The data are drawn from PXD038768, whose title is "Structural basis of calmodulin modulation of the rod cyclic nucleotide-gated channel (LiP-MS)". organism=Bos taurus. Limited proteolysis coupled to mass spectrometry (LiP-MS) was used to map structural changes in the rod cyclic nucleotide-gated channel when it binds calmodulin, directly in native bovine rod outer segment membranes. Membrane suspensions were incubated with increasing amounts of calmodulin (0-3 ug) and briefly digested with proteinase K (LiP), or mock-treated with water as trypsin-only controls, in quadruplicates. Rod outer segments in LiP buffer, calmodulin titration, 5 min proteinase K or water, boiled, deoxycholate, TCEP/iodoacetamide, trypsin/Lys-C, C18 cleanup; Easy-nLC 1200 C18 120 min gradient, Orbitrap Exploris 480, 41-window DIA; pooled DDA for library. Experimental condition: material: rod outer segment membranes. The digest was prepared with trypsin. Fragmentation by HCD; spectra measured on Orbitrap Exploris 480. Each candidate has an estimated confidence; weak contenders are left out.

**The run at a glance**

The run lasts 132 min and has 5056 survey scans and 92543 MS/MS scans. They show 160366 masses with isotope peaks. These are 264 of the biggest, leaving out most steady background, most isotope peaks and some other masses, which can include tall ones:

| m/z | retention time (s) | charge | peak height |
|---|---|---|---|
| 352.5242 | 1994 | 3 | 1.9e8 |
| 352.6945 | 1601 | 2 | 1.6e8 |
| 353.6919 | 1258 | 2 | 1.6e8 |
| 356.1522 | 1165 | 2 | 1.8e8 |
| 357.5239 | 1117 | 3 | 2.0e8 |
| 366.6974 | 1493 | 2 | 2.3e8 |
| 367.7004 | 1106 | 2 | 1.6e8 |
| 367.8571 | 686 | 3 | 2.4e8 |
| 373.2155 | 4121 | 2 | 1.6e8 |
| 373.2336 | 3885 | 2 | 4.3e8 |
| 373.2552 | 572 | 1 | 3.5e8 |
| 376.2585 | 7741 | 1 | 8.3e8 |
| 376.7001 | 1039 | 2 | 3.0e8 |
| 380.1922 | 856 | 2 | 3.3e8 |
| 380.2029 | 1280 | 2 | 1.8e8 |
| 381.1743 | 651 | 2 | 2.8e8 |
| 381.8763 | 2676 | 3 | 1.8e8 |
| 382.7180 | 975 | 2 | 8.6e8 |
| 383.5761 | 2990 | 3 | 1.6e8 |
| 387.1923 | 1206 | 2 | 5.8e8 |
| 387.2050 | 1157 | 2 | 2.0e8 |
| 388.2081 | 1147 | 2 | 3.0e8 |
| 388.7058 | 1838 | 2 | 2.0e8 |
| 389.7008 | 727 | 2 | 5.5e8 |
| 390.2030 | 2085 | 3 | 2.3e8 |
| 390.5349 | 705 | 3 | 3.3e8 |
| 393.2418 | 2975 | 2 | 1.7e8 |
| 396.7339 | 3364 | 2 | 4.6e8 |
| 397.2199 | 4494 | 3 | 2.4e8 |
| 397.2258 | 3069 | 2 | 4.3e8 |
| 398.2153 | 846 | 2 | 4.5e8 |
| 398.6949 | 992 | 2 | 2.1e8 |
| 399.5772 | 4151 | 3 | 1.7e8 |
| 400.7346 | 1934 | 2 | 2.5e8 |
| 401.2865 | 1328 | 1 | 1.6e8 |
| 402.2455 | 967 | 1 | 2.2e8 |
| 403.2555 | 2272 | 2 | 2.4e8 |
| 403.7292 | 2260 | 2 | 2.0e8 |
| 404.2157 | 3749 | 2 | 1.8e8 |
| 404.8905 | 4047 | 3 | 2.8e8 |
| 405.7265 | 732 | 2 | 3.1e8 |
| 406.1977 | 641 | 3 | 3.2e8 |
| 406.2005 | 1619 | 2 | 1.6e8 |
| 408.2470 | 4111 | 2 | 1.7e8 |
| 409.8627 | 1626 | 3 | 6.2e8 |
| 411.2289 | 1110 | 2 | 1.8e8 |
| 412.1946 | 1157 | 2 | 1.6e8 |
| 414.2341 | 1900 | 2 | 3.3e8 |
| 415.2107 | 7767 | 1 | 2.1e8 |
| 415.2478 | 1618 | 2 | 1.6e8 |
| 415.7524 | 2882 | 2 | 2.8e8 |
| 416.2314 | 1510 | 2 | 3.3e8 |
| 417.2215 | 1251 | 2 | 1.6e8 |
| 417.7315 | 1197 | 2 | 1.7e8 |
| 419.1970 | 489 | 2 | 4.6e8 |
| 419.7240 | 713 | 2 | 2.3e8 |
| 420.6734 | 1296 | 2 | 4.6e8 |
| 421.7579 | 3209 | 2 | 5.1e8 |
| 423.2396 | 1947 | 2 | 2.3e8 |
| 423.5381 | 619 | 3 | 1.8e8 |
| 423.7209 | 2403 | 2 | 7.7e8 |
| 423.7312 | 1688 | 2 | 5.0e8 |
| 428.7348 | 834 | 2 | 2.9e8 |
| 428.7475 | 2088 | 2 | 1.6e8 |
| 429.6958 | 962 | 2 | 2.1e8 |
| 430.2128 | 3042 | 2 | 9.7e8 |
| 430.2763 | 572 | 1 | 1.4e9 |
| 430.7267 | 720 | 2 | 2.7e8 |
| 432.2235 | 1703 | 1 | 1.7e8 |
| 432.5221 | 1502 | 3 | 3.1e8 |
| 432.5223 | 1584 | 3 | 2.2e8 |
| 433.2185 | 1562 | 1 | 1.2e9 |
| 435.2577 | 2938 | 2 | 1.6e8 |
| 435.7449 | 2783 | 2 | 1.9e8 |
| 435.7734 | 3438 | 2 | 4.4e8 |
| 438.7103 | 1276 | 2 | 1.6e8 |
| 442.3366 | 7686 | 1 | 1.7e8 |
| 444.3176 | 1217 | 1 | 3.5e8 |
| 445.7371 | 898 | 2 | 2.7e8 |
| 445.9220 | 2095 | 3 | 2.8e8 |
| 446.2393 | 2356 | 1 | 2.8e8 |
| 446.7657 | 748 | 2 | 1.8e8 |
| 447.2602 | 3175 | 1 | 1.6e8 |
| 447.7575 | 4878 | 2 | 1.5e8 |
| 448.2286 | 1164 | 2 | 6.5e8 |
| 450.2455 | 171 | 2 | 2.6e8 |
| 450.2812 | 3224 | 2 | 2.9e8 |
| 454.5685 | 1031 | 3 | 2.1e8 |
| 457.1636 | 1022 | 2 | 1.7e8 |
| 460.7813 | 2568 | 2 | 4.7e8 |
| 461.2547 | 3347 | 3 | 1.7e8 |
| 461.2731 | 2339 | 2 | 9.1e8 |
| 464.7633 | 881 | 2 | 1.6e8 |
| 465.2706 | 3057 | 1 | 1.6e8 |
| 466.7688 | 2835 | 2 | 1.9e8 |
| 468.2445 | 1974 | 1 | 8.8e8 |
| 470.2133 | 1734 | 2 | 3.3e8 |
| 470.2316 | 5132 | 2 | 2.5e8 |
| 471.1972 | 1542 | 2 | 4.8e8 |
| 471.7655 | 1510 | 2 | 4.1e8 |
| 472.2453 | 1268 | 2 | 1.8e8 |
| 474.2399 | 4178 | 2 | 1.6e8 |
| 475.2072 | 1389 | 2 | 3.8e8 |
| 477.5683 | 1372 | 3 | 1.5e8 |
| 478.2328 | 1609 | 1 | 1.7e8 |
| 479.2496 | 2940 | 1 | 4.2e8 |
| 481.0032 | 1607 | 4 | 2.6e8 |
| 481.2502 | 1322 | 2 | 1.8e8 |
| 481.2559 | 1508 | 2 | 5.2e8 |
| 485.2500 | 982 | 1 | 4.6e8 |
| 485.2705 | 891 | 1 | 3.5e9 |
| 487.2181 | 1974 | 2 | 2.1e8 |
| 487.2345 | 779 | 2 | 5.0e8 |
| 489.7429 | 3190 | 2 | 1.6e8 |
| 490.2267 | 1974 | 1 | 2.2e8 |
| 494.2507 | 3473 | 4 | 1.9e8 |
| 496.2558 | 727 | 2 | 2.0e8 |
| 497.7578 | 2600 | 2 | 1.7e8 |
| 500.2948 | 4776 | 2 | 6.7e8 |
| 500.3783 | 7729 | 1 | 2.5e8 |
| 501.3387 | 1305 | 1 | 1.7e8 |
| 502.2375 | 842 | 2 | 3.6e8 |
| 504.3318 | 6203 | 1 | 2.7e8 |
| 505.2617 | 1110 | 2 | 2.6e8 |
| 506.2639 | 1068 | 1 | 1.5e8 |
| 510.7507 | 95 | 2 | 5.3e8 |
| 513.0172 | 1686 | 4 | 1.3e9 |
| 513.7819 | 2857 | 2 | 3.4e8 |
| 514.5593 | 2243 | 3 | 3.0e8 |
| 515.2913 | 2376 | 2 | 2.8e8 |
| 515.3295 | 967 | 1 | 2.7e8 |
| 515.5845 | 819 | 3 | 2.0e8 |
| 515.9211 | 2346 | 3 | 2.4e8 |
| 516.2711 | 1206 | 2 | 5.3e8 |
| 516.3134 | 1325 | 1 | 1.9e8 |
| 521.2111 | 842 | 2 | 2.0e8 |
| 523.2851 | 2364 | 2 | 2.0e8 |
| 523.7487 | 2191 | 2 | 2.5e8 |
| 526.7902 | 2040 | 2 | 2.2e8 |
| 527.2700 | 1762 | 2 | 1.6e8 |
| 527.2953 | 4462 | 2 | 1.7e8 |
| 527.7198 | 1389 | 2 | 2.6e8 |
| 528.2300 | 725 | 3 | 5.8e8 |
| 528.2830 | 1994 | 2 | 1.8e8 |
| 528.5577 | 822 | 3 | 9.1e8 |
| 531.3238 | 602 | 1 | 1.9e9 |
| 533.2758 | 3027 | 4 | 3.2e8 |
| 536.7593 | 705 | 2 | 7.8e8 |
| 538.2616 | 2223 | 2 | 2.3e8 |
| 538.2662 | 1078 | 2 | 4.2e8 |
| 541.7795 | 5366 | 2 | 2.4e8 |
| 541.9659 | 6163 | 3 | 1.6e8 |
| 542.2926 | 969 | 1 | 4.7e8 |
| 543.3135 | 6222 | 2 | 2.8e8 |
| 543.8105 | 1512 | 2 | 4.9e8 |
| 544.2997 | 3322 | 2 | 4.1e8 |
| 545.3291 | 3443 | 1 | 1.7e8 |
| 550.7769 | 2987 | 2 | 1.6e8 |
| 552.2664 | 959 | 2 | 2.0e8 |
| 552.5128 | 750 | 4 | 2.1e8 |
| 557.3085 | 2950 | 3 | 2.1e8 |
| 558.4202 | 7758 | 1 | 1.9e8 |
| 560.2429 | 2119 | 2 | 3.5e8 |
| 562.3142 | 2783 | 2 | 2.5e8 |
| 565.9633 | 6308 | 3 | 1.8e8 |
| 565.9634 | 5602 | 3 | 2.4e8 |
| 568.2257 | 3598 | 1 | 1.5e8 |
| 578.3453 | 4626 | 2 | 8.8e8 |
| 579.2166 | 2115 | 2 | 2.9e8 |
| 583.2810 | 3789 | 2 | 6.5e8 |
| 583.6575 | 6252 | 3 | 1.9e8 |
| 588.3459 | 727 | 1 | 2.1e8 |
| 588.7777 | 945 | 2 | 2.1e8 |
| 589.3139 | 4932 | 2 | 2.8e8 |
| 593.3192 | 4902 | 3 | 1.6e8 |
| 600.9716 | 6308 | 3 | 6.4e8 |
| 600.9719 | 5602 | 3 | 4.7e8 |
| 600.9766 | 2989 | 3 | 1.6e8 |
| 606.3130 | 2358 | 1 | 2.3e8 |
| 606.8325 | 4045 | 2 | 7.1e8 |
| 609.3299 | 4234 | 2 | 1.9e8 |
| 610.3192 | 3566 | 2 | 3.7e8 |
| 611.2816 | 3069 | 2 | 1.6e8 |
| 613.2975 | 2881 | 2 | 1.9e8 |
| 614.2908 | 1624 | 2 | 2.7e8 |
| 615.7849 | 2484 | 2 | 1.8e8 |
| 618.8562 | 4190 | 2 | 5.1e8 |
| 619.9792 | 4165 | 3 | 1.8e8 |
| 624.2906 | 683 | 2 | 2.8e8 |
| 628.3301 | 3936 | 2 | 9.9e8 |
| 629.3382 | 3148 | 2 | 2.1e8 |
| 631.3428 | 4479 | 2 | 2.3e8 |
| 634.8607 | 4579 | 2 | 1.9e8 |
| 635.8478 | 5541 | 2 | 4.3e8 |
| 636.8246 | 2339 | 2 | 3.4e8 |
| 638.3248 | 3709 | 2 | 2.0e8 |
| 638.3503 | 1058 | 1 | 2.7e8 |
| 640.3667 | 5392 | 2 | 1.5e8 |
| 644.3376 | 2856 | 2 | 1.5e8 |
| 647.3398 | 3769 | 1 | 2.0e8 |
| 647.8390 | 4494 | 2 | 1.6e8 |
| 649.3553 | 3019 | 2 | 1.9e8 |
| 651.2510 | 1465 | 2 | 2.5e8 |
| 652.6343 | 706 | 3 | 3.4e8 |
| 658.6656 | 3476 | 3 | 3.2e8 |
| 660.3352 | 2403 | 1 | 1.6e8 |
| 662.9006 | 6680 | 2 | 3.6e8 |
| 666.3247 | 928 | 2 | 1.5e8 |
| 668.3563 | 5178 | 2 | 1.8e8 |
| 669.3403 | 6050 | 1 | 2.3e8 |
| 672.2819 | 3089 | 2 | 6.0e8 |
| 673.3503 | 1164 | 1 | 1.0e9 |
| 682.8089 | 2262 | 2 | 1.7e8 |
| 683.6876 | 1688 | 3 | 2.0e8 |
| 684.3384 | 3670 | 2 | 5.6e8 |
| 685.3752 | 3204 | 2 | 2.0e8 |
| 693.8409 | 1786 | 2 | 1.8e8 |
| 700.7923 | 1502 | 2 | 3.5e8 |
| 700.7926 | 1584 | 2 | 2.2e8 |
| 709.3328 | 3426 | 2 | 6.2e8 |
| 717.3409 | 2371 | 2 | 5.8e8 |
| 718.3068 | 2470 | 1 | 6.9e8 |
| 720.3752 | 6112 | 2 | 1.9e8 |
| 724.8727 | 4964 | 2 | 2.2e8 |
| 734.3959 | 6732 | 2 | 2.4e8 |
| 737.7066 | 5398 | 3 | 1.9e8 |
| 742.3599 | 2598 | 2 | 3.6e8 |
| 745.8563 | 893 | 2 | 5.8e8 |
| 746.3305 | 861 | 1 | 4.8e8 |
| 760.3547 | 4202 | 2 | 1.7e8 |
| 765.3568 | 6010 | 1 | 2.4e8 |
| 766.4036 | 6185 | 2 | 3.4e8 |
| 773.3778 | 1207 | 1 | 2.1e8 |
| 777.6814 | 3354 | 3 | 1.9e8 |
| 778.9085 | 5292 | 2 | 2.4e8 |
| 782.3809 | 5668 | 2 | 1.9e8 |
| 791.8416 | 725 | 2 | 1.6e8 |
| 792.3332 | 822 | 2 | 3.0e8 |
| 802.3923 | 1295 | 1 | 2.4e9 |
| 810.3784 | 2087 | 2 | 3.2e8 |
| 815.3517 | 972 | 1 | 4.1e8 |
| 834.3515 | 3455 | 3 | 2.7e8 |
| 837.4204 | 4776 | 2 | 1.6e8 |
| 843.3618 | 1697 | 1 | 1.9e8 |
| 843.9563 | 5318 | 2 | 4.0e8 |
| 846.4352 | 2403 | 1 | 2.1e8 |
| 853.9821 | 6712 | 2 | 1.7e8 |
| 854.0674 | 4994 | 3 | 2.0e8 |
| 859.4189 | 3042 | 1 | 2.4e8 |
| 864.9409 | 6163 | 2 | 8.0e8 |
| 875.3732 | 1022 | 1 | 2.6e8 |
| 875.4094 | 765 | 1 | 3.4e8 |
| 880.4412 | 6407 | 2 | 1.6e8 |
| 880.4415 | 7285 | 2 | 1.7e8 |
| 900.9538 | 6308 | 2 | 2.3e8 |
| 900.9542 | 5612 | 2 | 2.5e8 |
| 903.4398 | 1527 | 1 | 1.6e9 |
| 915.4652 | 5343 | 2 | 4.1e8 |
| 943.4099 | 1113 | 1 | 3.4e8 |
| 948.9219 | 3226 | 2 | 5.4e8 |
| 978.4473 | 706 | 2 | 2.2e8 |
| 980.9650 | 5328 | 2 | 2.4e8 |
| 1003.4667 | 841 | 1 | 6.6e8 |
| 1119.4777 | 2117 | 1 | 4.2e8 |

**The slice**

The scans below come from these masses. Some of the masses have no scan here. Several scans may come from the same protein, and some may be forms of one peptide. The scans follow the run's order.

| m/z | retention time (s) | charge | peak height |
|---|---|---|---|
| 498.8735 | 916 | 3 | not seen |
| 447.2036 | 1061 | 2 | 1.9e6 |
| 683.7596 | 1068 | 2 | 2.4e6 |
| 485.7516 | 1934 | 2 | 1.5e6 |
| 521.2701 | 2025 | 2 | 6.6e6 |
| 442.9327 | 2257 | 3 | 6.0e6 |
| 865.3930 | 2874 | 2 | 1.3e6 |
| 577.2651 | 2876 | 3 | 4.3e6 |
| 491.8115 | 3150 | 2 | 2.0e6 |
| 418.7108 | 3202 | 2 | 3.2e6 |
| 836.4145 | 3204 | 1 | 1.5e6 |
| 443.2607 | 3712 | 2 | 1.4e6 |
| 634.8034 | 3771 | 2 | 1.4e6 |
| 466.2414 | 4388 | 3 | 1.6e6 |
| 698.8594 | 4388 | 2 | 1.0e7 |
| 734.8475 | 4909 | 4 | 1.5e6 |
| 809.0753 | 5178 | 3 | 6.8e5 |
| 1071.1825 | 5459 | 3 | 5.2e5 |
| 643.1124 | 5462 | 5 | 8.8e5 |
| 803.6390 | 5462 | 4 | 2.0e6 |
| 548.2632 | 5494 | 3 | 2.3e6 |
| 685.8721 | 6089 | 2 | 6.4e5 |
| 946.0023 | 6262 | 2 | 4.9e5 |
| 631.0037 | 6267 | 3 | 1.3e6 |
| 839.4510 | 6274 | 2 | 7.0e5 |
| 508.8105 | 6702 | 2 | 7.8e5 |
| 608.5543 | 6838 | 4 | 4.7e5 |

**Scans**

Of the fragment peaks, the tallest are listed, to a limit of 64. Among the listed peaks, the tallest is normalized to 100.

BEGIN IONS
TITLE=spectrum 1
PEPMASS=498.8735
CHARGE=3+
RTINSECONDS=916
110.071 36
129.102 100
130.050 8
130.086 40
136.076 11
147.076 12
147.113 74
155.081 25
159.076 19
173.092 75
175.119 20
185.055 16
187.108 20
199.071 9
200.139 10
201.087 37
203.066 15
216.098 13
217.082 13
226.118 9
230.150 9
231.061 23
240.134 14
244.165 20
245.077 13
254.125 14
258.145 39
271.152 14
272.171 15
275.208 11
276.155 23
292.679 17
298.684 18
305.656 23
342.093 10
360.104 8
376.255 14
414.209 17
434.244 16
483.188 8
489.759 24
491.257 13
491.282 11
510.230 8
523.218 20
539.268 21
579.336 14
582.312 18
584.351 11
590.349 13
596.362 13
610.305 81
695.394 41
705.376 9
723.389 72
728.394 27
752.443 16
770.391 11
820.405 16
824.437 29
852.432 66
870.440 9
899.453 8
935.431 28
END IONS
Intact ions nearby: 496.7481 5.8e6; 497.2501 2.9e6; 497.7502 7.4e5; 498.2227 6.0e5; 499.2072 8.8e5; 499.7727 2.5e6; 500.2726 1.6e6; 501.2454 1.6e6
Putative IDs:
#1 AEDDEDDDVDTKK | near certain, 99%
From: Prothymosin alpha (PTMA, P01252)
Peaks accounted for: 129.102 (y1-H2O); 130.086 (y1-NH3); 147.113 (y1); 173.092 (a2); 201.087 (b2); 275.208 (y2); 342.093 (internal EDD-H2O); 360.104 (internal EDD); 376.255 (y3); 491.282 (y4); 590.349 (y5); 705.376 (y6); 820.405 (y7); 935.431 (y8)

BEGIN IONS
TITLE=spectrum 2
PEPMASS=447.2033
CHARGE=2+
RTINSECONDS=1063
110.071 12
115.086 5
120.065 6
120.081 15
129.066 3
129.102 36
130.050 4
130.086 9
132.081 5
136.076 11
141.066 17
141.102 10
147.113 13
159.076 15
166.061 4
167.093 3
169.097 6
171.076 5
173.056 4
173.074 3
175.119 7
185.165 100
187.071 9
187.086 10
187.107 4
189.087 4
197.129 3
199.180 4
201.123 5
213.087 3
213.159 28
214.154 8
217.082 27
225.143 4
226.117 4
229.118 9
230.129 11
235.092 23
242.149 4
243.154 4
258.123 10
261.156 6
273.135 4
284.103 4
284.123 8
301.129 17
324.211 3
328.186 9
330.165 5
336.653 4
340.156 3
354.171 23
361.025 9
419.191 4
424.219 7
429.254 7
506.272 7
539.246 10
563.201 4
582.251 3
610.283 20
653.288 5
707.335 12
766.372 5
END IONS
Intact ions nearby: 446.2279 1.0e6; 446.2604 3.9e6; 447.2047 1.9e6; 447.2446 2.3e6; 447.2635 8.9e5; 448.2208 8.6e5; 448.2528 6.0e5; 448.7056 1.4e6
Putative IDs:
#1 ADPADYNK | near certain, 99%
From: Aconitate hydratase, mitochondrial (ACO2, P20004)
Peaks accounted for: 129.102 (y1-H2O); 130.086 (y1-NH3); 136.076 (imm Y); 147.113 (y1); 159.076 (a2); 187.071 (b2); 261.156 (y2); 284.123 (b3); 354.171 (y6 2+); 424.219 (y3); 539.246 (y4); 610.283 (y5); 707.335 (y6)

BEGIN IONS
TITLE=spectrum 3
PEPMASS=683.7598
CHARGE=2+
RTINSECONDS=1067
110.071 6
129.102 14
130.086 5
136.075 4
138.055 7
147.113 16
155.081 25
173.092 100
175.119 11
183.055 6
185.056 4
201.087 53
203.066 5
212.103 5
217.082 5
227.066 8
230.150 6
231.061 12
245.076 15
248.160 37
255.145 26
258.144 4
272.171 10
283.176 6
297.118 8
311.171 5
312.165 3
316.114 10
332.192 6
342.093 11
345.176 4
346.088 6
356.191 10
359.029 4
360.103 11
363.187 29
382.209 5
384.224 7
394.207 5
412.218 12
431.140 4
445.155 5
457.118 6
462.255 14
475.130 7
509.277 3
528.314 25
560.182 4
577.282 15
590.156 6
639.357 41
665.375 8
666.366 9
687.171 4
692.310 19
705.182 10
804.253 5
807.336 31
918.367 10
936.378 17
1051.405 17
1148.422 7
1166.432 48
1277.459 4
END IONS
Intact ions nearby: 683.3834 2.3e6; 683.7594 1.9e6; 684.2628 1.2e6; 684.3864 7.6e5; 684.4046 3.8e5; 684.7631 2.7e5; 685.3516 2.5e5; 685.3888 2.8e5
Against scan 1, this peptide measures about 128.09 Da lighter. The peaks in common include that scan's b2 and y1. Moved by the same mass: scan 1's y3 to 248.160 (y2 here), y4 to 363.187 (y3 here), y5 to 462.255 (y4 here), y6 to 577.282 (y5 here), y7 to 692.310 (y6 here).
Putative IDs:
#1 AEDDEDDDVDTK | near certain, 99%
From: Prothymosin alpha (PTMA, P01252)
Peaks accounted for: 129.102 (y1-H2O); 130.086 (y1-NH3); 147.113 (y1); 173.092 (a2); 201.087 (b2); 203.066 (internal DD-CO); 217.082 (internal DT); 227.066 (internal ED-H2O); 230.150 (y2-H2O); 231.061 (internal DD); 245.076 (internal ED); 248.160 (y2); 316.114 (b3); 342.093 (internal EDD-H2O); 345.176 (y3-H2O); 346.088 (internal DDD); 360.103 (internal EDD); 363.187 (y3); 431.140 (b4); 445.155 (internal DDDV); 462.255 (y4); 475.130 (internal DDED); 560.182 (b5); 577.282 (y5); 692.310 (y6); 807.336 (y7); 918.367 (y8-H2O); 936.378 (y8); 1051.405 (y9); 1148.422 (y10-H2O); 1166.432 (y10); 1277.459 (y11-H2O)

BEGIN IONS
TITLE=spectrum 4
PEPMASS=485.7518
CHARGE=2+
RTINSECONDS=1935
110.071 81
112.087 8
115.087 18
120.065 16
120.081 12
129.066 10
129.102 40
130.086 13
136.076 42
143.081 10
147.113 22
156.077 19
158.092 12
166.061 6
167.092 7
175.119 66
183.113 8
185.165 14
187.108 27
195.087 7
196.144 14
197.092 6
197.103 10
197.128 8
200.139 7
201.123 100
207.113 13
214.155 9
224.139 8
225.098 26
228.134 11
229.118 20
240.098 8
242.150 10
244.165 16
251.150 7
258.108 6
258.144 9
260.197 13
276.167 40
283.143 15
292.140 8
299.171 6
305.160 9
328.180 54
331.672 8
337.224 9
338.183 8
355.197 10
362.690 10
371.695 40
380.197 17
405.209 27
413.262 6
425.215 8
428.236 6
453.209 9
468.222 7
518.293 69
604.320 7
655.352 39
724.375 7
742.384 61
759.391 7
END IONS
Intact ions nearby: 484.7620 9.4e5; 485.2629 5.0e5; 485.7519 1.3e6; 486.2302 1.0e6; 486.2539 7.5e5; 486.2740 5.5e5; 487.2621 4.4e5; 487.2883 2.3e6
Putative IDs:
#1 DLSHIETR | near certain, 99%
From: Malate dehydrogenase, mitochondrial (MDH2, Q32LG3)
Peaks accounted for: 110.071 (imm H); 112.087 (imm R-NH3); 158.092 (y1-NH3); 175.119 (y1); 197.103 (internal SH-CO); 201.123 (a2); 225.098 (internal SH); 229.118 (b2); 251.150 (internal HI); 276.167 (y2); 328.180 (y5 2+); 338.183 (internal LSH); 362.690 (y6-H2O 2+); 371.695 (y6 2+); 405.209 (y3); 425.215 (a4); 428.236 (y7 2+); 453.209 (b4); 518.293 (y4); 655.352 (y5); 724.375 (y6-H2O); 742.384 (y6)

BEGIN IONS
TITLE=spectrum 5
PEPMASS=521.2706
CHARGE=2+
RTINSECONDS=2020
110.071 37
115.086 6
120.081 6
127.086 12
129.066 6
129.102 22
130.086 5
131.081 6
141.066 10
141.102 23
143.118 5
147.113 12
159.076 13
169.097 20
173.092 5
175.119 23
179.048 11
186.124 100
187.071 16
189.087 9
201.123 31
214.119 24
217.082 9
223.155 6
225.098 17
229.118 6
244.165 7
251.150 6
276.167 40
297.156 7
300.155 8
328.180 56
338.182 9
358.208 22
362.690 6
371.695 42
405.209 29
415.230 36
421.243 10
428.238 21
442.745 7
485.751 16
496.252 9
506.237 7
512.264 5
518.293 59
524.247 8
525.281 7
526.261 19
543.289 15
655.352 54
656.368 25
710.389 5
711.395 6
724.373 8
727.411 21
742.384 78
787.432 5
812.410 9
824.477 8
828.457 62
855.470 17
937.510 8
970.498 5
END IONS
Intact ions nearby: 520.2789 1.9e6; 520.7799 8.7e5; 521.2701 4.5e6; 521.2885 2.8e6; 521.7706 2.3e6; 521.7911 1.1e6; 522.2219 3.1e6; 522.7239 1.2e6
Against scan 4, this peptide measures about 71.04 Da heavier. Shared peaks include that scan's y2, y3, y4, y5, y5 2+, y6, y6 2+ and y7 2+. Shifted by that mass: that scan's b2 to 300.155 (b3 here), b4 to 524.247 (b5 here).
Putative IDs:
#1 ADLSHIETR | near certain, 99%
From: Malate dehydrogenase, mitochondrial (MDH2, Q32LG3)
Peaks accounted for: 110.071 (imm H); 159.076 (a2); 175.119 (y1); 187.071 (b2); 201.123 (internal LS); 223.155 (internal HI-CO); 225.098 (internal SH); 229.118 (internal DL); 251.150 (internal HI); 276.167 (y2); 300.155 (b3); 328.180 (y5 2+); 338.182 (internal LSH); 362.690 (y6-H2O 2+); 371.695 (y6 2+); 405.209 (y3); 428.238 (y7 2+); 485.751 (y8 2+); 496.252 (a5); 506.237 (b5-H2O); 512.264 (prec-H2O 2+); 518.293 (y4); 524.247 (b5); 655.352 (y5); 724.373 (y6-H2O); 742.384 (y6); 855.470 (y7); 970.498 (y8)

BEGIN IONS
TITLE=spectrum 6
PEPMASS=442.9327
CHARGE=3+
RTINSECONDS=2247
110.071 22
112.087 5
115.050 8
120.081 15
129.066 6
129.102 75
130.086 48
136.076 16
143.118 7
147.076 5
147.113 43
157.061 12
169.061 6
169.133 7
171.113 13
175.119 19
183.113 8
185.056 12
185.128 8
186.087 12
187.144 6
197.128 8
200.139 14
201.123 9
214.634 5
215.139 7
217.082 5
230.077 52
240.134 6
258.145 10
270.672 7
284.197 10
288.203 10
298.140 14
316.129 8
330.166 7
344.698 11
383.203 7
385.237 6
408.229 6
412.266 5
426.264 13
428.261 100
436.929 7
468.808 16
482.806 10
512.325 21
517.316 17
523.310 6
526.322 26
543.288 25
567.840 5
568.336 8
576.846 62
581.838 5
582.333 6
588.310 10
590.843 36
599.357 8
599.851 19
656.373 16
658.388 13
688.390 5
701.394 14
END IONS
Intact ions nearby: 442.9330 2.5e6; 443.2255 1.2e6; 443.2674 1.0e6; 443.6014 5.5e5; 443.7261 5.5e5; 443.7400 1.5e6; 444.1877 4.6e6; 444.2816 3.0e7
Putative IDs:
#1 RLNRPLTLSEK | near certain, 99%
From: Aconitate hydratase, mitochondrial (ACO2, P20004)
Peaks accounted for: 112.087 (imm R-NH3); 129.102 (y1-H2O); 130.086 (y1-NH3); 147.113 (y1); 258.145 (y2-H2O); 270.672 (b4 2+); 330.166 (internal LSE); 426.264 (b7 2+); 436.929 (prec-H2O 3+); 482.806 (b8 2+); 517.316 (b9-H2O 2+); 523.310 (b4-NH3); 526.322 (b9 2+); 576.846 (y10-H2O 2+); 581.838 (b10-H2O 2+); 582.333 (b10-NH3 2+); 590.843 (b10 2+)

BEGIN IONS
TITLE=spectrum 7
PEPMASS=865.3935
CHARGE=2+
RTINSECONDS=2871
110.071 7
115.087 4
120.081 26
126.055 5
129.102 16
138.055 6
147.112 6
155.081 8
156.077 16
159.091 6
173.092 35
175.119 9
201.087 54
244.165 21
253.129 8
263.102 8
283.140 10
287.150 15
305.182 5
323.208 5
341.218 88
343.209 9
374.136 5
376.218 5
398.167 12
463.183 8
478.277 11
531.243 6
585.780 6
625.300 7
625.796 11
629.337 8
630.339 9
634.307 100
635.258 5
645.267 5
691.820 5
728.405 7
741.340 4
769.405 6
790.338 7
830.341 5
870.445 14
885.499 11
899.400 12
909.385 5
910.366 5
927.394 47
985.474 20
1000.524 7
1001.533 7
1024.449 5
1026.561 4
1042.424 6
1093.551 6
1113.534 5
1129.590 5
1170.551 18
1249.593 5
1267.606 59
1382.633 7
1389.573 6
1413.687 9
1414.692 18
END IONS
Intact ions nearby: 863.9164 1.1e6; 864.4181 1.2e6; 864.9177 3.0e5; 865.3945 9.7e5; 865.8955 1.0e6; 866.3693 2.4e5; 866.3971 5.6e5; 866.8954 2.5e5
Putative IDs:
#1 AEFDPGQDTYQHPPK | near certain, 99%
From: Aconitate hydratase, mitochondrial (ACO2, P20004)
Peaks accounted for: 110.071 (imm H); 120.081 (imm F); 129.102 (y1-H2O); 147.112 (y1); 155.081 (internal PG); 173.092 (a2); 201.087 (b2); 244.165 (y2); 263.102 (internal FD); 283.140 (internal PGQ); 323.208 (y3-H2O); 341.218 (y3); 398.167 (internal DPGQ); 463.183 (b4); 478.277 (y4); 585.780 (y10 2+); 625.300 (y11-H2O 2+); 625.796 (y11-NH3 2+); 634.307 (y11 2+); 691.820 (y12 2+); 769.405 (y6); 870.445 (y7); 985.474 (y8); 1113.534 (y9); 1170.551 (y10); 1249.593 (y11-H2O); 1267.606 (y11); 1382.633 (y12); 1389.573 (b12)

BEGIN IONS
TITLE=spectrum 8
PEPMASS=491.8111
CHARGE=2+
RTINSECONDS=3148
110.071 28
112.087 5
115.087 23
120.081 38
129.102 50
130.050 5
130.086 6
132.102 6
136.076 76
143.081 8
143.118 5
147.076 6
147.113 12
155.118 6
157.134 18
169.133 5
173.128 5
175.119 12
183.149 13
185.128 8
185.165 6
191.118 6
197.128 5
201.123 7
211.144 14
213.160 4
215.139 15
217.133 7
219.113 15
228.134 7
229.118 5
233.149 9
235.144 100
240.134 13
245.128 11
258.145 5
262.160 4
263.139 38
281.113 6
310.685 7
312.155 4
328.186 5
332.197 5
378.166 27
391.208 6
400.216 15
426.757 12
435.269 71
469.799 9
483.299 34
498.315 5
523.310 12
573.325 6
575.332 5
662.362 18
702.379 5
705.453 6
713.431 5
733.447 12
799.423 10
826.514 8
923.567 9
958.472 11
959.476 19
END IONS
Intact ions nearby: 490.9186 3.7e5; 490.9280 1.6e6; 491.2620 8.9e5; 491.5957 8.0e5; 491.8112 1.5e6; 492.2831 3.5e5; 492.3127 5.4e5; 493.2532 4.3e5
Putative IDs: not identified

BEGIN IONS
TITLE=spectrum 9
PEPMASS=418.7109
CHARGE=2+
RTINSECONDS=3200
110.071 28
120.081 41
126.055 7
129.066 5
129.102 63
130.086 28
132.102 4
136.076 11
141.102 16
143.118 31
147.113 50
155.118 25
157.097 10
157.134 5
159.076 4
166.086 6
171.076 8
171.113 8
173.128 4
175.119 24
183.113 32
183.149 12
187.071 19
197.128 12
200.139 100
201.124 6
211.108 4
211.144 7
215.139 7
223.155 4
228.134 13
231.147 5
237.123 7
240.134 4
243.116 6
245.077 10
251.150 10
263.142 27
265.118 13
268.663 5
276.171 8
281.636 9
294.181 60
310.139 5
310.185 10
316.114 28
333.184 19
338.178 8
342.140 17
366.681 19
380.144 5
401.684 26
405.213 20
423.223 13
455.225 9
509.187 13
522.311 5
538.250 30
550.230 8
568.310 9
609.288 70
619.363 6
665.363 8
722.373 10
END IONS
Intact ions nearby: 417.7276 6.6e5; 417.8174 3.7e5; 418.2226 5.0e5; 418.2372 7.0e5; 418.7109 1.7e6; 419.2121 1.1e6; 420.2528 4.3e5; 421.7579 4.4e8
Putative IDs:
#1 NLADEFK | near certain, 99%
From: Aconitate hydratase, mitochondrial (ACO2, P20004)
Peaks accounted for: 120.081 (imm F); 129.102 (y1-H2O); 130.086 (y1-NH3); 147.113 (y1); 159.076 (internal AD-CO); 187.071 (internal AD); 200.139 (a2); 211.108 (b2-NH3); 228.134 (b2); 245.077 (internal DE); 276.171 (y2-H2O); 294.181 (y2); 316.114 (internal ADE); 405.213 (y3-H2O); 423.223 (y3); 538.250 (y4); 609.288 (y5); 722.373 (y6)

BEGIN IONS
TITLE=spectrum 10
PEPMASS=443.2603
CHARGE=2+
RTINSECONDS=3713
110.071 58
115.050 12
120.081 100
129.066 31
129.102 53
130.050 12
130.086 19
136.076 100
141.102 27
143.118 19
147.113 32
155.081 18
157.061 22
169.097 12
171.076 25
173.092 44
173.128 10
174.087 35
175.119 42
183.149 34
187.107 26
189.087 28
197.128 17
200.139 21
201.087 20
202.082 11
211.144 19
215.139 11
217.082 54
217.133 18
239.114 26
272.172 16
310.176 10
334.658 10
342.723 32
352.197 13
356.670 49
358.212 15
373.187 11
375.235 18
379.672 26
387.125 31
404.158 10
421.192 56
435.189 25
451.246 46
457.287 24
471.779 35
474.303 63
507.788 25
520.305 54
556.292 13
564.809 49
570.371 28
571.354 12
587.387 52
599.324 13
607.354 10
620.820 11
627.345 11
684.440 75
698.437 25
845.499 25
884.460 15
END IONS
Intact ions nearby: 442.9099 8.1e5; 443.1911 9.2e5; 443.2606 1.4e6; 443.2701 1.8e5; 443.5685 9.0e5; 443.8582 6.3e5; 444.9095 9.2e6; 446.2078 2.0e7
Putative IDs:
#1 NSPLVSRL | near certain, 98%
From: Malate dehydrogenase, mitochondrial (MDH2, Q32LG3)
Peaks accounted for: 174.087 (a2); 202.082 (b2); 342.723 (y6 2+); 358.212 (y3-NH3); 375.235 (y3); 474.303 (y4); 587.387 (y5); 684.440 (y6)

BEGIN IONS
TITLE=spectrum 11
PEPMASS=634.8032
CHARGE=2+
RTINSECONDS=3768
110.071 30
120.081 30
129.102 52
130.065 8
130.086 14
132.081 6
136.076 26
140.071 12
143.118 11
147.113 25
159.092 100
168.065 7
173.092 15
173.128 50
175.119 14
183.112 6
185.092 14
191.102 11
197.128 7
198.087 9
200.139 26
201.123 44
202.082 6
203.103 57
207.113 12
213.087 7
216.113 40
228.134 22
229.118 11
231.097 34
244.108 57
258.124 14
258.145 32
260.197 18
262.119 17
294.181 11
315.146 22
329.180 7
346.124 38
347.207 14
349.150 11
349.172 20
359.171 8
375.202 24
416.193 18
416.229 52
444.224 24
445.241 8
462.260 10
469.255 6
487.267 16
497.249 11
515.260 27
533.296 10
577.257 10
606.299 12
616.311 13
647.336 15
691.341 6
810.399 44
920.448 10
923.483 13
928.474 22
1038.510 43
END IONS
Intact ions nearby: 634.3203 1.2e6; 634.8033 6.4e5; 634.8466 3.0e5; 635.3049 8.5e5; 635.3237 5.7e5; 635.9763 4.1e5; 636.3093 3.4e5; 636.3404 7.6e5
Putative IDs:
#1 TEDIYNAISDK | near certain, 99%
From: long-chain-fatty-acid--CoA ligase (SLC27A2, F1MQP2)
Peaks accounted for: 129.102 (y1-H2O); 130.086 (y1-NH3); 136.076 (imm Y); 147.113 (y1); 203.103 (a2); 213.087 (b2-H2O); 231.097 (b2); 258.145 (y5-H2O 2+); 346.124 (b3); 349.150 (internal YNA); 349.172 (y3); 462.260 (y4); 533.296 (y5); 647.336 (y6); 810.399 (y7); 923.483 (y8); 1038.510 (y9)

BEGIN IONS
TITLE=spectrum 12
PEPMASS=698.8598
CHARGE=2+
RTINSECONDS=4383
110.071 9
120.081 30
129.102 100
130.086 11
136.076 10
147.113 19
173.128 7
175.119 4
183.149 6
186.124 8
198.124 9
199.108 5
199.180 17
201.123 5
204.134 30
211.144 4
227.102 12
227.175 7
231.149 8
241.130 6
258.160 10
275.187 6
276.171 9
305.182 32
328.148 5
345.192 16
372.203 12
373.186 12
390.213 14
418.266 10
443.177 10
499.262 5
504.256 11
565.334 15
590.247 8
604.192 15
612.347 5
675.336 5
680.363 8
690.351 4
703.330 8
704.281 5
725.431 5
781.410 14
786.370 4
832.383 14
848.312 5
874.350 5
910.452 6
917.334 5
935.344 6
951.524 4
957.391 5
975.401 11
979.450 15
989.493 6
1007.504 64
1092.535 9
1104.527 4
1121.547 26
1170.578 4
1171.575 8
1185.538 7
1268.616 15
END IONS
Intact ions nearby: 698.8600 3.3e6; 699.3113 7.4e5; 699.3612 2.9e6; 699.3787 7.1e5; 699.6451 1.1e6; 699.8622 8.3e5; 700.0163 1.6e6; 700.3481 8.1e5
Putative IDs:
#1 KFNPETDFLTGK | near certain, 99%
From: Aconitate hydratase, mitochondrial (ACO2, P20004)
Peaks accounted for: 120.081 (imm F); 129.102 (y1-H2O); 130.086 (y1-NH3); 147.113 (y1); 186.124 (y2-H2O); 199.108 (internal PE-CO); 204.134 (y2); 227.102 (internal PE); 258.160 (b2-H2O); 276.171 (b2); 305.182 (y3); 328.148 (internal PET); 372.203 (b3-H2O); 373.186 (b3-NH3); 390.213 (b3); 418.266 (y4); 443.177 (internal PETD); 504.256 (y9 2+); 565.334 (y5); 590.247 (internal PETDF); 680.363 (y6); 690.351 (prec-NH3 2+); 703.330 (internal PETDFL); 781.410 (y7); 832.383 (b7); 910.452 (y8); 979.450 (b8); 989.493 (y9-H2O); 1007.504 (y9); 1092.535 (b9); 1104.527 (y10-NH3); 1121.547 (y10); 1268.616 (y11)

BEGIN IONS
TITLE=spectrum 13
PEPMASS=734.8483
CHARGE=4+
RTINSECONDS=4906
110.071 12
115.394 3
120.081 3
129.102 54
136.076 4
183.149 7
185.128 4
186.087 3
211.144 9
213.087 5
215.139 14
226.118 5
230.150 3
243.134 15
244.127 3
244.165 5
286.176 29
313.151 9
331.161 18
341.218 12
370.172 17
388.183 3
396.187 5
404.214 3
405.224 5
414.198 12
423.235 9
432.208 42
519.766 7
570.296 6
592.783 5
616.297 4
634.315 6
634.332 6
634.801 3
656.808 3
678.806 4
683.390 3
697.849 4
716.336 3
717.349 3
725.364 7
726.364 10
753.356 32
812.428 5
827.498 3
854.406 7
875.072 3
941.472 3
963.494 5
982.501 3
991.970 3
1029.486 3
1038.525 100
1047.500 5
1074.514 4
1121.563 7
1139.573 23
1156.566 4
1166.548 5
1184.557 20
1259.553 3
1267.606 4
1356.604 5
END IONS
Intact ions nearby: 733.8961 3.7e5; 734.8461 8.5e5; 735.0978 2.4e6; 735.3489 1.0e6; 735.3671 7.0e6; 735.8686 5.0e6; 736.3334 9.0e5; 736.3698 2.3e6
Against scan 7, this peptide measures about 1206.59 Da heavier. The peaks in common include scan 7's y2, y3 and y11.
Putative IDs:
#1 LEAPDADELPRAEFDPGQDTYQHPPK | toss-up, 60%
From: Aconitate hydratase, mitochondrial (ACO2, P20004), if the peptide is right
Peaks accounted for: 110.071 (imm H); 120.081 (imm F); 129.102 (y1-H2O); 136.076 (imm Y); 215.139 (a2); 243.134 (b2); 244.165 (y2); 286.176 (a3); 341.218 (y3); 875.072 (y23 3+); 991.970 (y17 2+); 1267.606 (y11)

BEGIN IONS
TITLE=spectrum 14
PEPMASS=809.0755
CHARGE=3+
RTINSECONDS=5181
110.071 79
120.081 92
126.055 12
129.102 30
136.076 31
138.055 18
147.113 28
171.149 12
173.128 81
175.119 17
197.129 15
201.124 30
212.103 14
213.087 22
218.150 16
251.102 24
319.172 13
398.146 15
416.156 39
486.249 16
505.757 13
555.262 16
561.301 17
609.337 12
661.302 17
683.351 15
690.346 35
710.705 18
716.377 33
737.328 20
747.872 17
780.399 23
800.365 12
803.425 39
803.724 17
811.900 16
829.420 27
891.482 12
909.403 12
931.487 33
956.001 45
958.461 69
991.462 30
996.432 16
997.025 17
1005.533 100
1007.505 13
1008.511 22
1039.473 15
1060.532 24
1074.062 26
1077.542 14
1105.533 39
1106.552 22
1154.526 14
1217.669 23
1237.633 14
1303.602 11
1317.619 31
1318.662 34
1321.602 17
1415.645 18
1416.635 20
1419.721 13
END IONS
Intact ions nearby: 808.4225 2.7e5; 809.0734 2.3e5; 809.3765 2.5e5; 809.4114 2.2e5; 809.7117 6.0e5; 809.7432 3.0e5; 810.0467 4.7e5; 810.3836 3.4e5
Putative IDs:
#1 DYHVERPLLNQEQLEELGSR | near certain, 99%
From: Solute carrier family 26 member 6 (SLC26A6, Q08DQ8)
Peaks accounted for: 110.071 (imm H); 136.076 (imm Y); 175.119 (y1); 251.102 (a2); 319.172 (y3); 398.146 (b3-H2O); 416.156 (b3); 505.757 (b8 2+); 561.301 (y5); 683.351 (b11 2+); 690.346 (y6); 716.377 (y18 3+); 747.872 (b12 2+); 800.365 (b6); 803.425 (y7); 811.900 (b13 2+); 891.482 (y15 2+); 931.487 (y8); 956.001 (y16 2+); 997.025 (y17-NH3 2+); 1005.533 (y17 2+); 1060.532 (y9); 1074.062 (y18 2+); 1106.552 (b9-NH3); 1237.633 (b10)

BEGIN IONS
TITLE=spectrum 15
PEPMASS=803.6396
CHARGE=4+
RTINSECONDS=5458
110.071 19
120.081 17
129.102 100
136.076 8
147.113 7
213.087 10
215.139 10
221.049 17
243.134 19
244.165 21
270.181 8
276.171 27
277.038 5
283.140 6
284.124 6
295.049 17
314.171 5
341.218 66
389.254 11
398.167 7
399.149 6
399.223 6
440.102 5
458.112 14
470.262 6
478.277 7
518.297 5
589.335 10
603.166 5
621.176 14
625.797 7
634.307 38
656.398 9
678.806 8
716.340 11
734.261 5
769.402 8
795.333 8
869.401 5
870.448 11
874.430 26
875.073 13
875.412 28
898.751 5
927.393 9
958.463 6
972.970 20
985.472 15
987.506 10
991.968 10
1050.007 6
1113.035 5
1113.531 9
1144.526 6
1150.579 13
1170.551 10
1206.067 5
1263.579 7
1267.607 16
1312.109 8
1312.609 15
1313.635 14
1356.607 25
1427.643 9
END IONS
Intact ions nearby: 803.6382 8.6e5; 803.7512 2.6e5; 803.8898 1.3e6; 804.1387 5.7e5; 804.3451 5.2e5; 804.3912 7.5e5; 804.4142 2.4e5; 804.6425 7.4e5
Against scan 7, this peptide measures about 1481.76 Da heavier. Shared peaks include scan 7's y4, y6, y7, y8, y9, y10, y11 and y11 2+.
Putative IDs:
#1 FKLEAPDADELPRAEFDPGQDTYQHPPK | near certain, 99%
From: Aconitate hydratase, mitochondrial (ACO2, P20004)
Peaks accounted for: 110.071 (imm H); 120.081 (imm F); 129.102 (y1-H2O); 136.076 (imm Y); 147.113 (y1); 213.087 (internal PD); 215.139 (internal LE-CO); 243.134 (internal LE); 244.165 (y2); 276.171 (b2); 283.140 (internal PGQ); 284.124 (internal APD); 314.171 (internal LEA); 341.218 (y3); 389.254 (b3); 398.167 (internal DPGQ); 399.149 (internal PDAD); 478.277 (y4); 518.297 (b4); 589.335 (b5); 625.797 (y11-NH3 2+); 634.307 (y11 2+); 716.340 (internal PRAEFD); 769.402 (y6); 869.401 (b23 3+); 870.448 (y7); 875.073 (y23 3+); 875.412 (y23 3+ isotope); 898.751 (y24 3+); 972.970 (b17 2+); 985.472 (y8); 991.968 (y17 2+); 1050.007 (b19 2+); 1113.035 (y19 2+); 1113.531 (y9); 1170.551 (y10); 1206.067 (y21 2+); 1263.579 (y22 2+); 1267.607 (y11); 1312.109 (y23 2+); 1312.609 (y23 2+ isotope); 1427.643 (b25-NH3 2+)

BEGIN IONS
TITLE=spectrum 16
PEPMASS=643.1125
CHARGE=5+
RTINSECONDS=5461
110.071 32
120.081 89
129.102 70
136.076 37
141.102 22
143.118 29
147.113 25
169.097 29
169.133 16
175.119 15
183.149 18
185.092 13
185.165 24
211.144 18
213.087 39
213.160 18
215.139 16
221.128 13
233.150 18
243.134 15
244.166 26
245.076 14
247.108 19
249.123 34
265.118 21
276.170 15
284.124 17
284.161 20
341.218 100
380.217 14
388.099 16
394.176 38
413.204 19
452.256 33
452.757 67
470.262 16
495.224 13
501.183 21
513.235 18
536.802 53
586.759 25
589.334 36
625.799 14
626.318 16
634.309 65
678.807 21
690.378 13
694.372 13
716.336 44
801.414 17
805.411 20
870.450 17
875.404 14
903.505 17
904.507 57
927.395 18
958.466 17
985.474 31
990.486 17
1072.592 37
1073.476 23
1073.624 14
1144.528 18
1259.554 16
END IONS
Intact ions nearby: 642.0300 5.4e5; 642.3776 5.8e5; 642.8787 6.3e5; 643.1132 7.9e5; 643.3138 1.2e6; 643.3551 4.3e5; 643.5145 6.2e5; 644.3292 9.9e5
Same neutral mass as scan 15, in a different charge state and at about the same time. Recurring here: that scan's b2, b5, y1, y2, y3, y7, y8 and y11 2+.
Putative IDs:
#1 FKLEAPDADELPRAEFDPGQDTYQHPPK | very likely, 90%
From: Aconitate hydratase, mitochondrial (ACO2, P20004)
Peaks accounted for: 110.071 (imm H); 120.081 (imm F); 129.102 (y1-H2O); 136.076 (imm Y); 147.113 (y1); 244.166 (y2); 276.170 (b2); 284.124 (internal APD); 341.218 (y3); 589.334 (b5); 625.799 (y11-NH3 2+); 634.309 (y11 2+); 716.336 (internal PRAEFD); 801.414 (b7); 870.450 (y7); 985.474 (y8)

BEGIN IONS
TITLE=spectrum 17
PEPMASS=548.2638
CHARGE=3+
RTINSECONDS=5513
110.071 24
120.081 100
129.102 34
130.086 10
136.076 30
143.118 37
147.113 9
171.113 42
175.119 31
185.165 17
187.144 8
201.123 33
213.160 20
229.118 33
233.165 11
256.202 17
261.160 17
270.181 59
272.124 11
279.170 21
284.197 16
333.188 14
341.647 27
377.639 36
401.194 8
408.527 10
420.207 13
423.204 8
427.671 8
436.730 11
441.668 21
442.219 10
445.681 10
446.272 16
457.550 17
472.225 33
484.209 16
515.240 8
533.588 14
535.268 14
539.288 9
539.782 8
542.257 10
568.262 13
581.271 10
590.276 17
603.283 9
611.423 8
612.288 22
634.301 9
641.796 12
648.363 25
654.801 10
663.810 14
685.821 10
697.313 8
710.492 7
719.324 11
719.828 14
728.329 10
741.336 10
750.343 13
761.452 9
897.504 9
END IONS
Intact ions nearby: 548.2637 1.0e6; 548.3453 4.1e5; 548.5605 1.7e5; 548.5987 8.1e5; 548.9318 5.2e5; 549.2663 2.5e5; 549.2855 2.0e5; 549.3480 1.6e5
Putative IDs:
#1 VEFPQDQLTTLTGR with a calcium ion in place of two protons (+37.947 Da); the site is not settled | likely, 75%
From: Malate dehydrogenase, mitochondrial (MDH2, Q32LG3), if the peptide is right
Peaks accounted for: 120.081 (imm F); 175.119 (y1); 201.123 (a2); 229.118 (b2); 333.188 (y3); 423.204 (y11 3+); 446.272 (y4); 472.225 (y12 3+); 515.240 (y13 3+); 542.257 (prec-H2O 3+); 634.301 (y11 2+); 648.363 (y6); 761.452 (y7)

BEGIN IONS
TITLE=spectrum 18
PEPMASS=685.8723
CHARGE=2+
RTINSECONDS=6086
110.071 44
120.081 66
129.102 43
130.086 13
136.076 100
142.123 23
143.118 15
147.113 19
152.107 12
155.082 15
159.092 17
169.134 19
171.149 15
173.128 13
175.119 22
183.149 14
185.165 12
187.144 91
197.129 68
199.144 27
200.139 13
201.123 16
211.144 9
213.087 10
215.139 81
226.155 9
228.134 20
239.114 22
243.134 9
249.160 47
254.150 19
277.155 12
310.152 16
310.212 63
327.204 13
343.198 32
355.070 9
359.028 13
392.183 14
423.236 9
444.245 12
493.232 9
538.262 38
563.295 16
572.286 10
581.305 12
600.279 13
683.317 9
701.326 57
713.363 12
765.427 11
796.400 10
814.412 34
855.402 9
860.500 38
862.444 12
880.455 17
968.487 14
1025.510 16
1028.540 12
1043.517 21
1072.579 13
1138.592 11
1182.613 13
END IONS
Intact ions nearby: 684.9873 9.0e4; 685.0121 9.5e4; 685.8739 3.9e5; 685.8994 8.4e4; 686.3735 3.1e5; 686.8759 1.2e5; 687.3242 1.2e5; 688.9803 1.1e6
Putative IDs:
#1 LTLYDIAHTPGVA | near certain, 99%
From: Malate dehydrogenase, mitochondrial (MDH2, Q32LG3)
Peaks accounted for: 110.071 (imm H); 136.076 (imm Y); 155.082 (internal PG); 187.144 (a2); 197.129 (b2-H2O); 215.139 (b2); 228.134 (y3-H2O); 239.114 (internal HT); 249.160 (internal LY-CO); 254.150 (internal PGV); 277.155 (internal LY); 310.152 (internal AHT); 310.212 (b3-H2O); 343.198 (y4); 392.183 (internal LYD); 423.236 (internal IAHT); 444.245 (y5); 493.232 (internal TLYD); 563.295 (b10 2+); 581.305 (y6); 765.427 (y8); 862.444 (y9-H2O); 880.455 (y9); 1025.510 (y10-H2O); 1028.540 (b9); 1043.517 (y10); 1138.592 (y11-H2O); 1182.613 (b11)

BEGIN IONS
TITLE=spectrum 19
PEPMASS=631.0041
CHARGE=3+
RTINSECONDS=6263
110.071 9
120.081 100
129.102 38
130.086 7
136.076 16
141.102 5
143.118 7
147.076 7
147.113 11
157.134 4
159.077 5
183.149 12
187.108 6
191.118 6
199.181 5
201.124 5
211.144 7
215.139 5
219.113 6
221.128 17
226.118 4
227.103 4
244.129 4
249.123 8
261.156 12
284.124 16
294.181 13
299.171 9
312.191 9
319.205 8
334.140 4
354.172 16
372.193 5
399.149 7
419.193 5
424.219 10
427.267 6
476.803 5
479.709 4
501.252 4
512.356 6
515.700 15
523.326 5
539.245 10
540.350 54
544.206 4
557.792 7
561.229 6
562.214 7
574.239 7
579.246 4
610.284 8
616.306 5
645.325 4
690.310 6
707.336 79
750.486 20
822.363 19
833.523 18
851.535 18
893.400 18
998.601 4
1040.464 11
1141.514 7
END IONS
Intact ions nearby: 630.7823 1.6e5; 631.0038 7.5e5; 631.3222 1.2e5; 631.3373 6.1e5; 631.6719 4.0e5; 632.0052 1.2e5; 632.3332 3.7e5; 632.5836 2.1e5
Against scan 2, the neutral mass is about 997.60 Da heavier. Shared peaks include that scan's y1, y2, y3, y4, y5, y6 and y6 2+.
Putative IDs:
#1 KQGLLPLTFADPADYNK | near certain, 99%
From: Aconitate hydratase, mitochondrial (ACO2, P20004)
Peaks accounted for: 120.081 (b2-H2O 2+); 129.102 (y1-H2O); 130.086 (y1-NH3); 136.076 (imm Y); 147.113 (y1); 183.149 (internal LP-CO); 191.118 (internal FA-CO); 211.144 (internal LP); 215.139 (internal LT); 219.113 (internal FA); 221.128 (internal TF-CO); 244.129 (y2-NH3); 249.123 (internal TF); 261.156 (y2); 284.124 (internal ADP); 294.181 (internal PLT-H2O); 299.171 (internal QGL); 312.191 (internal PLT); 319.205 (b6 2+); 334.140 (internal FAD); 354.172 (y6 2+); 399.149 (internal DPAD); 424.219 (y3); 427.267 (b4); 512.356 (a5); 523.326 (b5-NH3); 539.245 (y4); 540.350 (b5); 561.229 (internal PADYN); 610.284 (y5); 645.325 (internal PLTFAD); 690.310 (y6-NH3); 707.336 (y6); 750.486 (b7); 822.363 (y7); 833.523 (b8-H2O); 851.535 (b8); 893.400 (y8); 998.601 (b9); 1040.464 (y9); 1141.514 (y10)

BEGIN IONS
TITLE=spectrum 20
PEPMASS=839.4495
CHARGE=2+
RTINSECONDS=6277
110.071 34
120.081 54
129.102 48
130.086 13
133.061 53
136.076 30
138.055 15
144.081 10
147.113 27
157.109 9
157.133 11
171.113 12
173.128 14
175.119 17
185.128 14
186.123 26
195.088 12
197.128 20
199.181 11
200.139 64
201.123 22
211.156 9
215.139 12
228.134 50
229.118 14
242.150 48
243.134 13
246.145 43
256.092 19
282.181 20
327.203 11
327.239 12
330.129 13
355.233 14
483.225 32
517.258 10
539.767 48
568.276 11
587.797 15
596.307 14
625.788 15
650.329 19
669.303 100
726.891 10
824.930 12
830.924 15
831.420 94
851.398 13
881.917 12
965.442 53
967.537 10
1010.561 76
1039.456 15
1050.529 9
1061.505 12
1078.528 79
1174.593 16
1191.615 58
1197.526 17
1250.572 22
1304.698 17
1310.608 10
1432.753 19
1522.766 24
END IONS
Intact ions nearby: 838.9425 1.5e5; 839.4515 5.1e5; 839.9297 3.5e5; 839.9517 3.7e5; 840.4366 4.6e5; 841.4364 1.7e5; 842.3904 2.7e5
Putative IDs:
#1 GHLDNISNNLLIGAIN | near certain, 99%
From: Aconitate hydratase, mitochondrial (ACO2, P20004)
Peaks accounted for: 110.071 (imm H); 133.061 (y1); 195.088 (b2); 228.134 (y2-H2O); 229.118 (y2-NH3); 242.150 (internal IGA); 246.145 (y2); 355.233 (internal LIGA); 483.225 (b9 2+); 539.767 (b10 2+); 587.797 (b11-NH3 2+); 596.307 (b11 2+); 650.329 (b6); 851.398 (b8); 965.442 (b9); 1010.561 (y10-H2O); 1050.529 (a10); 1061.505 (b10-NH3); 1078.528 (b10); 1174.593 (b11-NH3); 1191.615 (b11); 1304.698 (b12); 1432.753 (b14)

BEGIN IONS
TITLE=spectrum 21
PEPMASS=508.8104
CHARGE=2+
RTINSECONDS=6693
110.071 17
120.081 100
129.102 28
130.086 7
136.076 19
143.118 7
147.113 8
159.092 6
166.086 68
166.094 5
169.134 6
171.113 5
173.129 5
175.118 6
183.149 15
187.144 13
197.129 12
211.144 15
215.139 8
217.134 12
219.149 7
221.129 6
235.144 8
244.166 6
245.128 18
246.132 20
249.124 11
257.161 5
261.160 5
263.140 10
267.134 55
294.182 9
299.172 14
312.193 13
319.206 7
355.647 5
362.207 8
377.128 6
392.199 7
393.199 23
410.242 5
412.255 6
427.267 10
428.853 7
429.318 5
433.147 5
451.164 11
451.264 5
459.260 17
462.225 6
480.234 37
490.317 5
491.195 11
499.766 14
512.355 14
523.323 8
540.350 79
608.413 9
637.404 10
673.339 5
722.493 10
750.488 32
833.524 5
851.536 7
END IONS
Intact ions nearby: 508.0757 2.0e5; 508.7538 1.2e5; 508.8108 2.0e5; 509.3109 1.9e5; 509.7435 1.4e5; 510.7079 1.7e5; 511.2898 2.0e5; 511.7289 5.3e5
Relative to scan 19, the neutral mass is about 874.38 Da lighter. Shared peaks include scan 19's b4, b5, b6 2+, b7 and b8. Shifted by that mass: scan 19's y10 to 267.134 (y2 here).
Putative IDs:
#1 KQGLLPLTF | near certain, 99%
From: Aconitate hydratase, mitochondrial (ACO2, P20004)
Peaks accounted for: 120.081 (imm F); 143.118 (internal GL-CO); 166.086 (y1); 171.113 (internal GL); 183.149 (internal LP-CO); 187.144 (internal LT-CO); 197.129 (internal LT-H2O); 211.144 (internal LP); 215.139 (internal LT); 249.124 (y2-H2O); 257.161 (b2); 267.134 (y2); 294.182 (internal PLT-H2O); 299.172 (internal QGL); 312.193 (internal PLT); 319.206 (b6 2+); 362.207 (y3-H2O); 410.242 (b4-NH3); 412.255 (internal QGLL); 427.267 (b4); 459.260 (y4-H2O); 512.355 (a5); 523.323 (b5-NH3); 540.350 (b5); 637.404 (b6); 722.493 (a7); 750.488 (b7); 833.524 (b8-H2O); 851.536 (b8)

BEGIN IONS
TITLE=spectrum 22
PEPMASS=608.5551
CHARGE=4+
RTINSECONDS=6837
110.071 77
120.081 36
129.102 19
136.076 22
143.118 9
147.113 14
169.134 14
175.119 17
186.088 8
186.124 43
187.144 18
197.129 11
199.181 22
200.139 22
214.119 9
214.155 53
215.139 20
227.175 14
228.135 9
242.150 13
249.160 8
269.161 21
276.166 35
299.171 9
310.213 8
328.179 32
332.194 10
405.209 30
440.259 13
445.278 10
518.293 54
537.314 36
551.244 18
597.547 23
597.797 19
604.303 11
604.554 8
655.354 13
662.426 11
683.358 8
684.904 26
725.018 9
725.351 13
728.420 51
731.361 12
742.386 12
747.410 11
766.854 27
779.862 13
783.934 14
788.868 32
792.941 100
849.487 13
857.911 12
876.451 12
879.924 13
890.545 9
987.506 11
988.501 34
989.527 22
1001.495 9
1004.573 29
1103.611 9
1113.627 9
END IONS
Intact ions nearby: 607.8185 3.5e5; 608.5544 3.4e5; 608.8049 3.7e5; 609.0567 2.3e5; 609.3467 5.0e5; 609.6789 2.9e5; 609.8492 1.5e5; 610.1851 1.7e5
Putative IDs:
#1 LTLYDIAHTPGVAADLSHIETR with a potassium ion in place of a proton (+37.956 Da) (unlocalised) | toss-up, 40%
From: Malate dehydrogenase, mitochondrial (MDH2, Q32LG3), if the peptide is right
Peaks accounted for: 110.071 (imm H); 136.076 (imm Y); 175.119 (y1); 187.144 (a2); 197.129 (b2-H2O); 215.139 (b2); 228.135 (internal GVA); 242.150 (internal VAA); 276.166 (y2); 299.171 (internal GVAA); 310.213 (b3-H2O); 328.179 (y5 2+); 405.209 (y3); 518.293 (y4); 604.303 (prec-NH3 4+); 604.554 (prec-NH3 4+ isotope); 655.354 (y5); 683.358 (y13 2+); 725.351 (y6-NH3); 731.361 (b14 2+); 742.386 (y6); 779.862 (b15-H2O 2+); 788.868 (b15 2+); 879.924 (b17-H2O 2+)

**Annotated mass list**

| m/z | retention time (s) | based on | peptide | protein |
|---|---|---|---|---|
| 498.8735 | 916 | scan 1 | AEDDEDDDVDTKK | PTMA |
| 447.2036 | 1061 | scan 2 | ADPADYNK | ACO2 |
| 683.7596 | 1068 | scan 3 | AEDDEDDDVDTK | PTMA |
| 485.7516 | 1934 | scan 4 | DLSHIETR | MDH2 |
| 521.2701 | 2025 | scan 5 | ADLSHIETR | MDH2 |
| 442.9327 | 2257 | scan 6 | RLNRPLTLSEK | ACO2 |
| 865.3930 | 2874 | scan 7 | AEFDPGQDTYQHPPK | ACO2 |
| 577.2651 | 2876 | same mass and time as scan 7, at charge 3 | AEFDPGQDTYQHPPK | ACO2 |
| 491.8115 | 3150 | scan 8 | unknown | - |
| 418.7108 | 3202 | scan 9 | NLADEFK | ACO2 |
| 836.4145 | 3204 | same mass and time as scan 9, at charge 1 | NLADEFK | ACO2 |
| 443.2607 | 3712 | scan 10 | NSPLVSRL | MDH2 |
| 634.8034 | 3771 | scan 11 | TEDIYNAISDK | SLC27A2 |
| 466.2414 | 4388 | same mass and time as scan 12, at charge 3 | KFNPETDFLTGK | ACO2 |
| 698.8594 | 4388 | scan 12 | KFNPETDFLTGK | ACO2 |
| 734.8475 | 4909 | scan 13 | LEAPDADELPRAEFDPGQDTYQHPPK (uncertain) | ACO2, if the peptide is right |
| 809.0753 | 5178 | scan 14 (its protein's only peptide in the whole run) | DYHVERPLLNQEQLEELGSR | SLC26A6 (rests on one peptide) |
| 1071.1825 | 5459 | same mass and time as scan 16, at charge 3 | FKLEAPDADELPRAEFDPGQDTYQHPPK | ACO2 |
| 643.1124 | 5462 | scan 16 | FKLEAPDADELPRAEFDPGQDTYQHPPK | ACO2 |
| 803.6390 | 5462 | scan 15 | FKLEAPDADELPRAEFDPGQDTYQHPPK | ACO2 |
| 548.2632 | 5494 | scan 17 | VEFPQDQLTTLTGR + a calcium ion in place of two protons (+37.947 Da) (site open) (uncertain) | MDH2, if the peptide is right |
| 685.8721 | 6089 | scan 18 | LTLYDIAHTPGVA | MDH2 |
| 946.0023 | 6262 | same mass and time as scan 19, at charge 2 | KQGLLPLTFADPADYNK | ACO2 |
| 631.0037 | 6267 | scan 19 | KQGLLPLTFADPADYNK | ACO2 |
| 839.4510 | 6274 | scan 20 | GHLDNISNNLLIGAIN | ACO2 |
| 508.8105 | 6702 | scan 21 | KQGLLPLTF | ACO2 |
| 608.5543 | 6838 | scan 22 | LTLYDIAHTPGVAADLSHIETR + a potassium ion in place of a proton (+37.956 Da) (site open) (only a guess) | MDH2, if the peptide is right |

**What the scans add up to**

- Scans 1 and 3: 2 peptides of Prothymosin alpha (PTMA, P01252). These scans cover residues 91-103 of its 110 residues.
- Scans 2, 6, 7, 9, 12, 15, 16, 19, 20 and 21: 9 peptides of Aconitate hydratase, mitochondrial (ACO2, P20004). These scans cover residues 58-68, 317-323, 506-517, 522-549, 608-623 and 701-717 of its 780 residues. Scan 13 may belong here too.
- Scans 4, 5, 10 and 18: 4 peptides of Malate dehydrogenase, mitochondrial (MDH2, Q32LG3). These scans cover residues 46-74 of its 338 residues. Scans 17 and 22 may belong here too.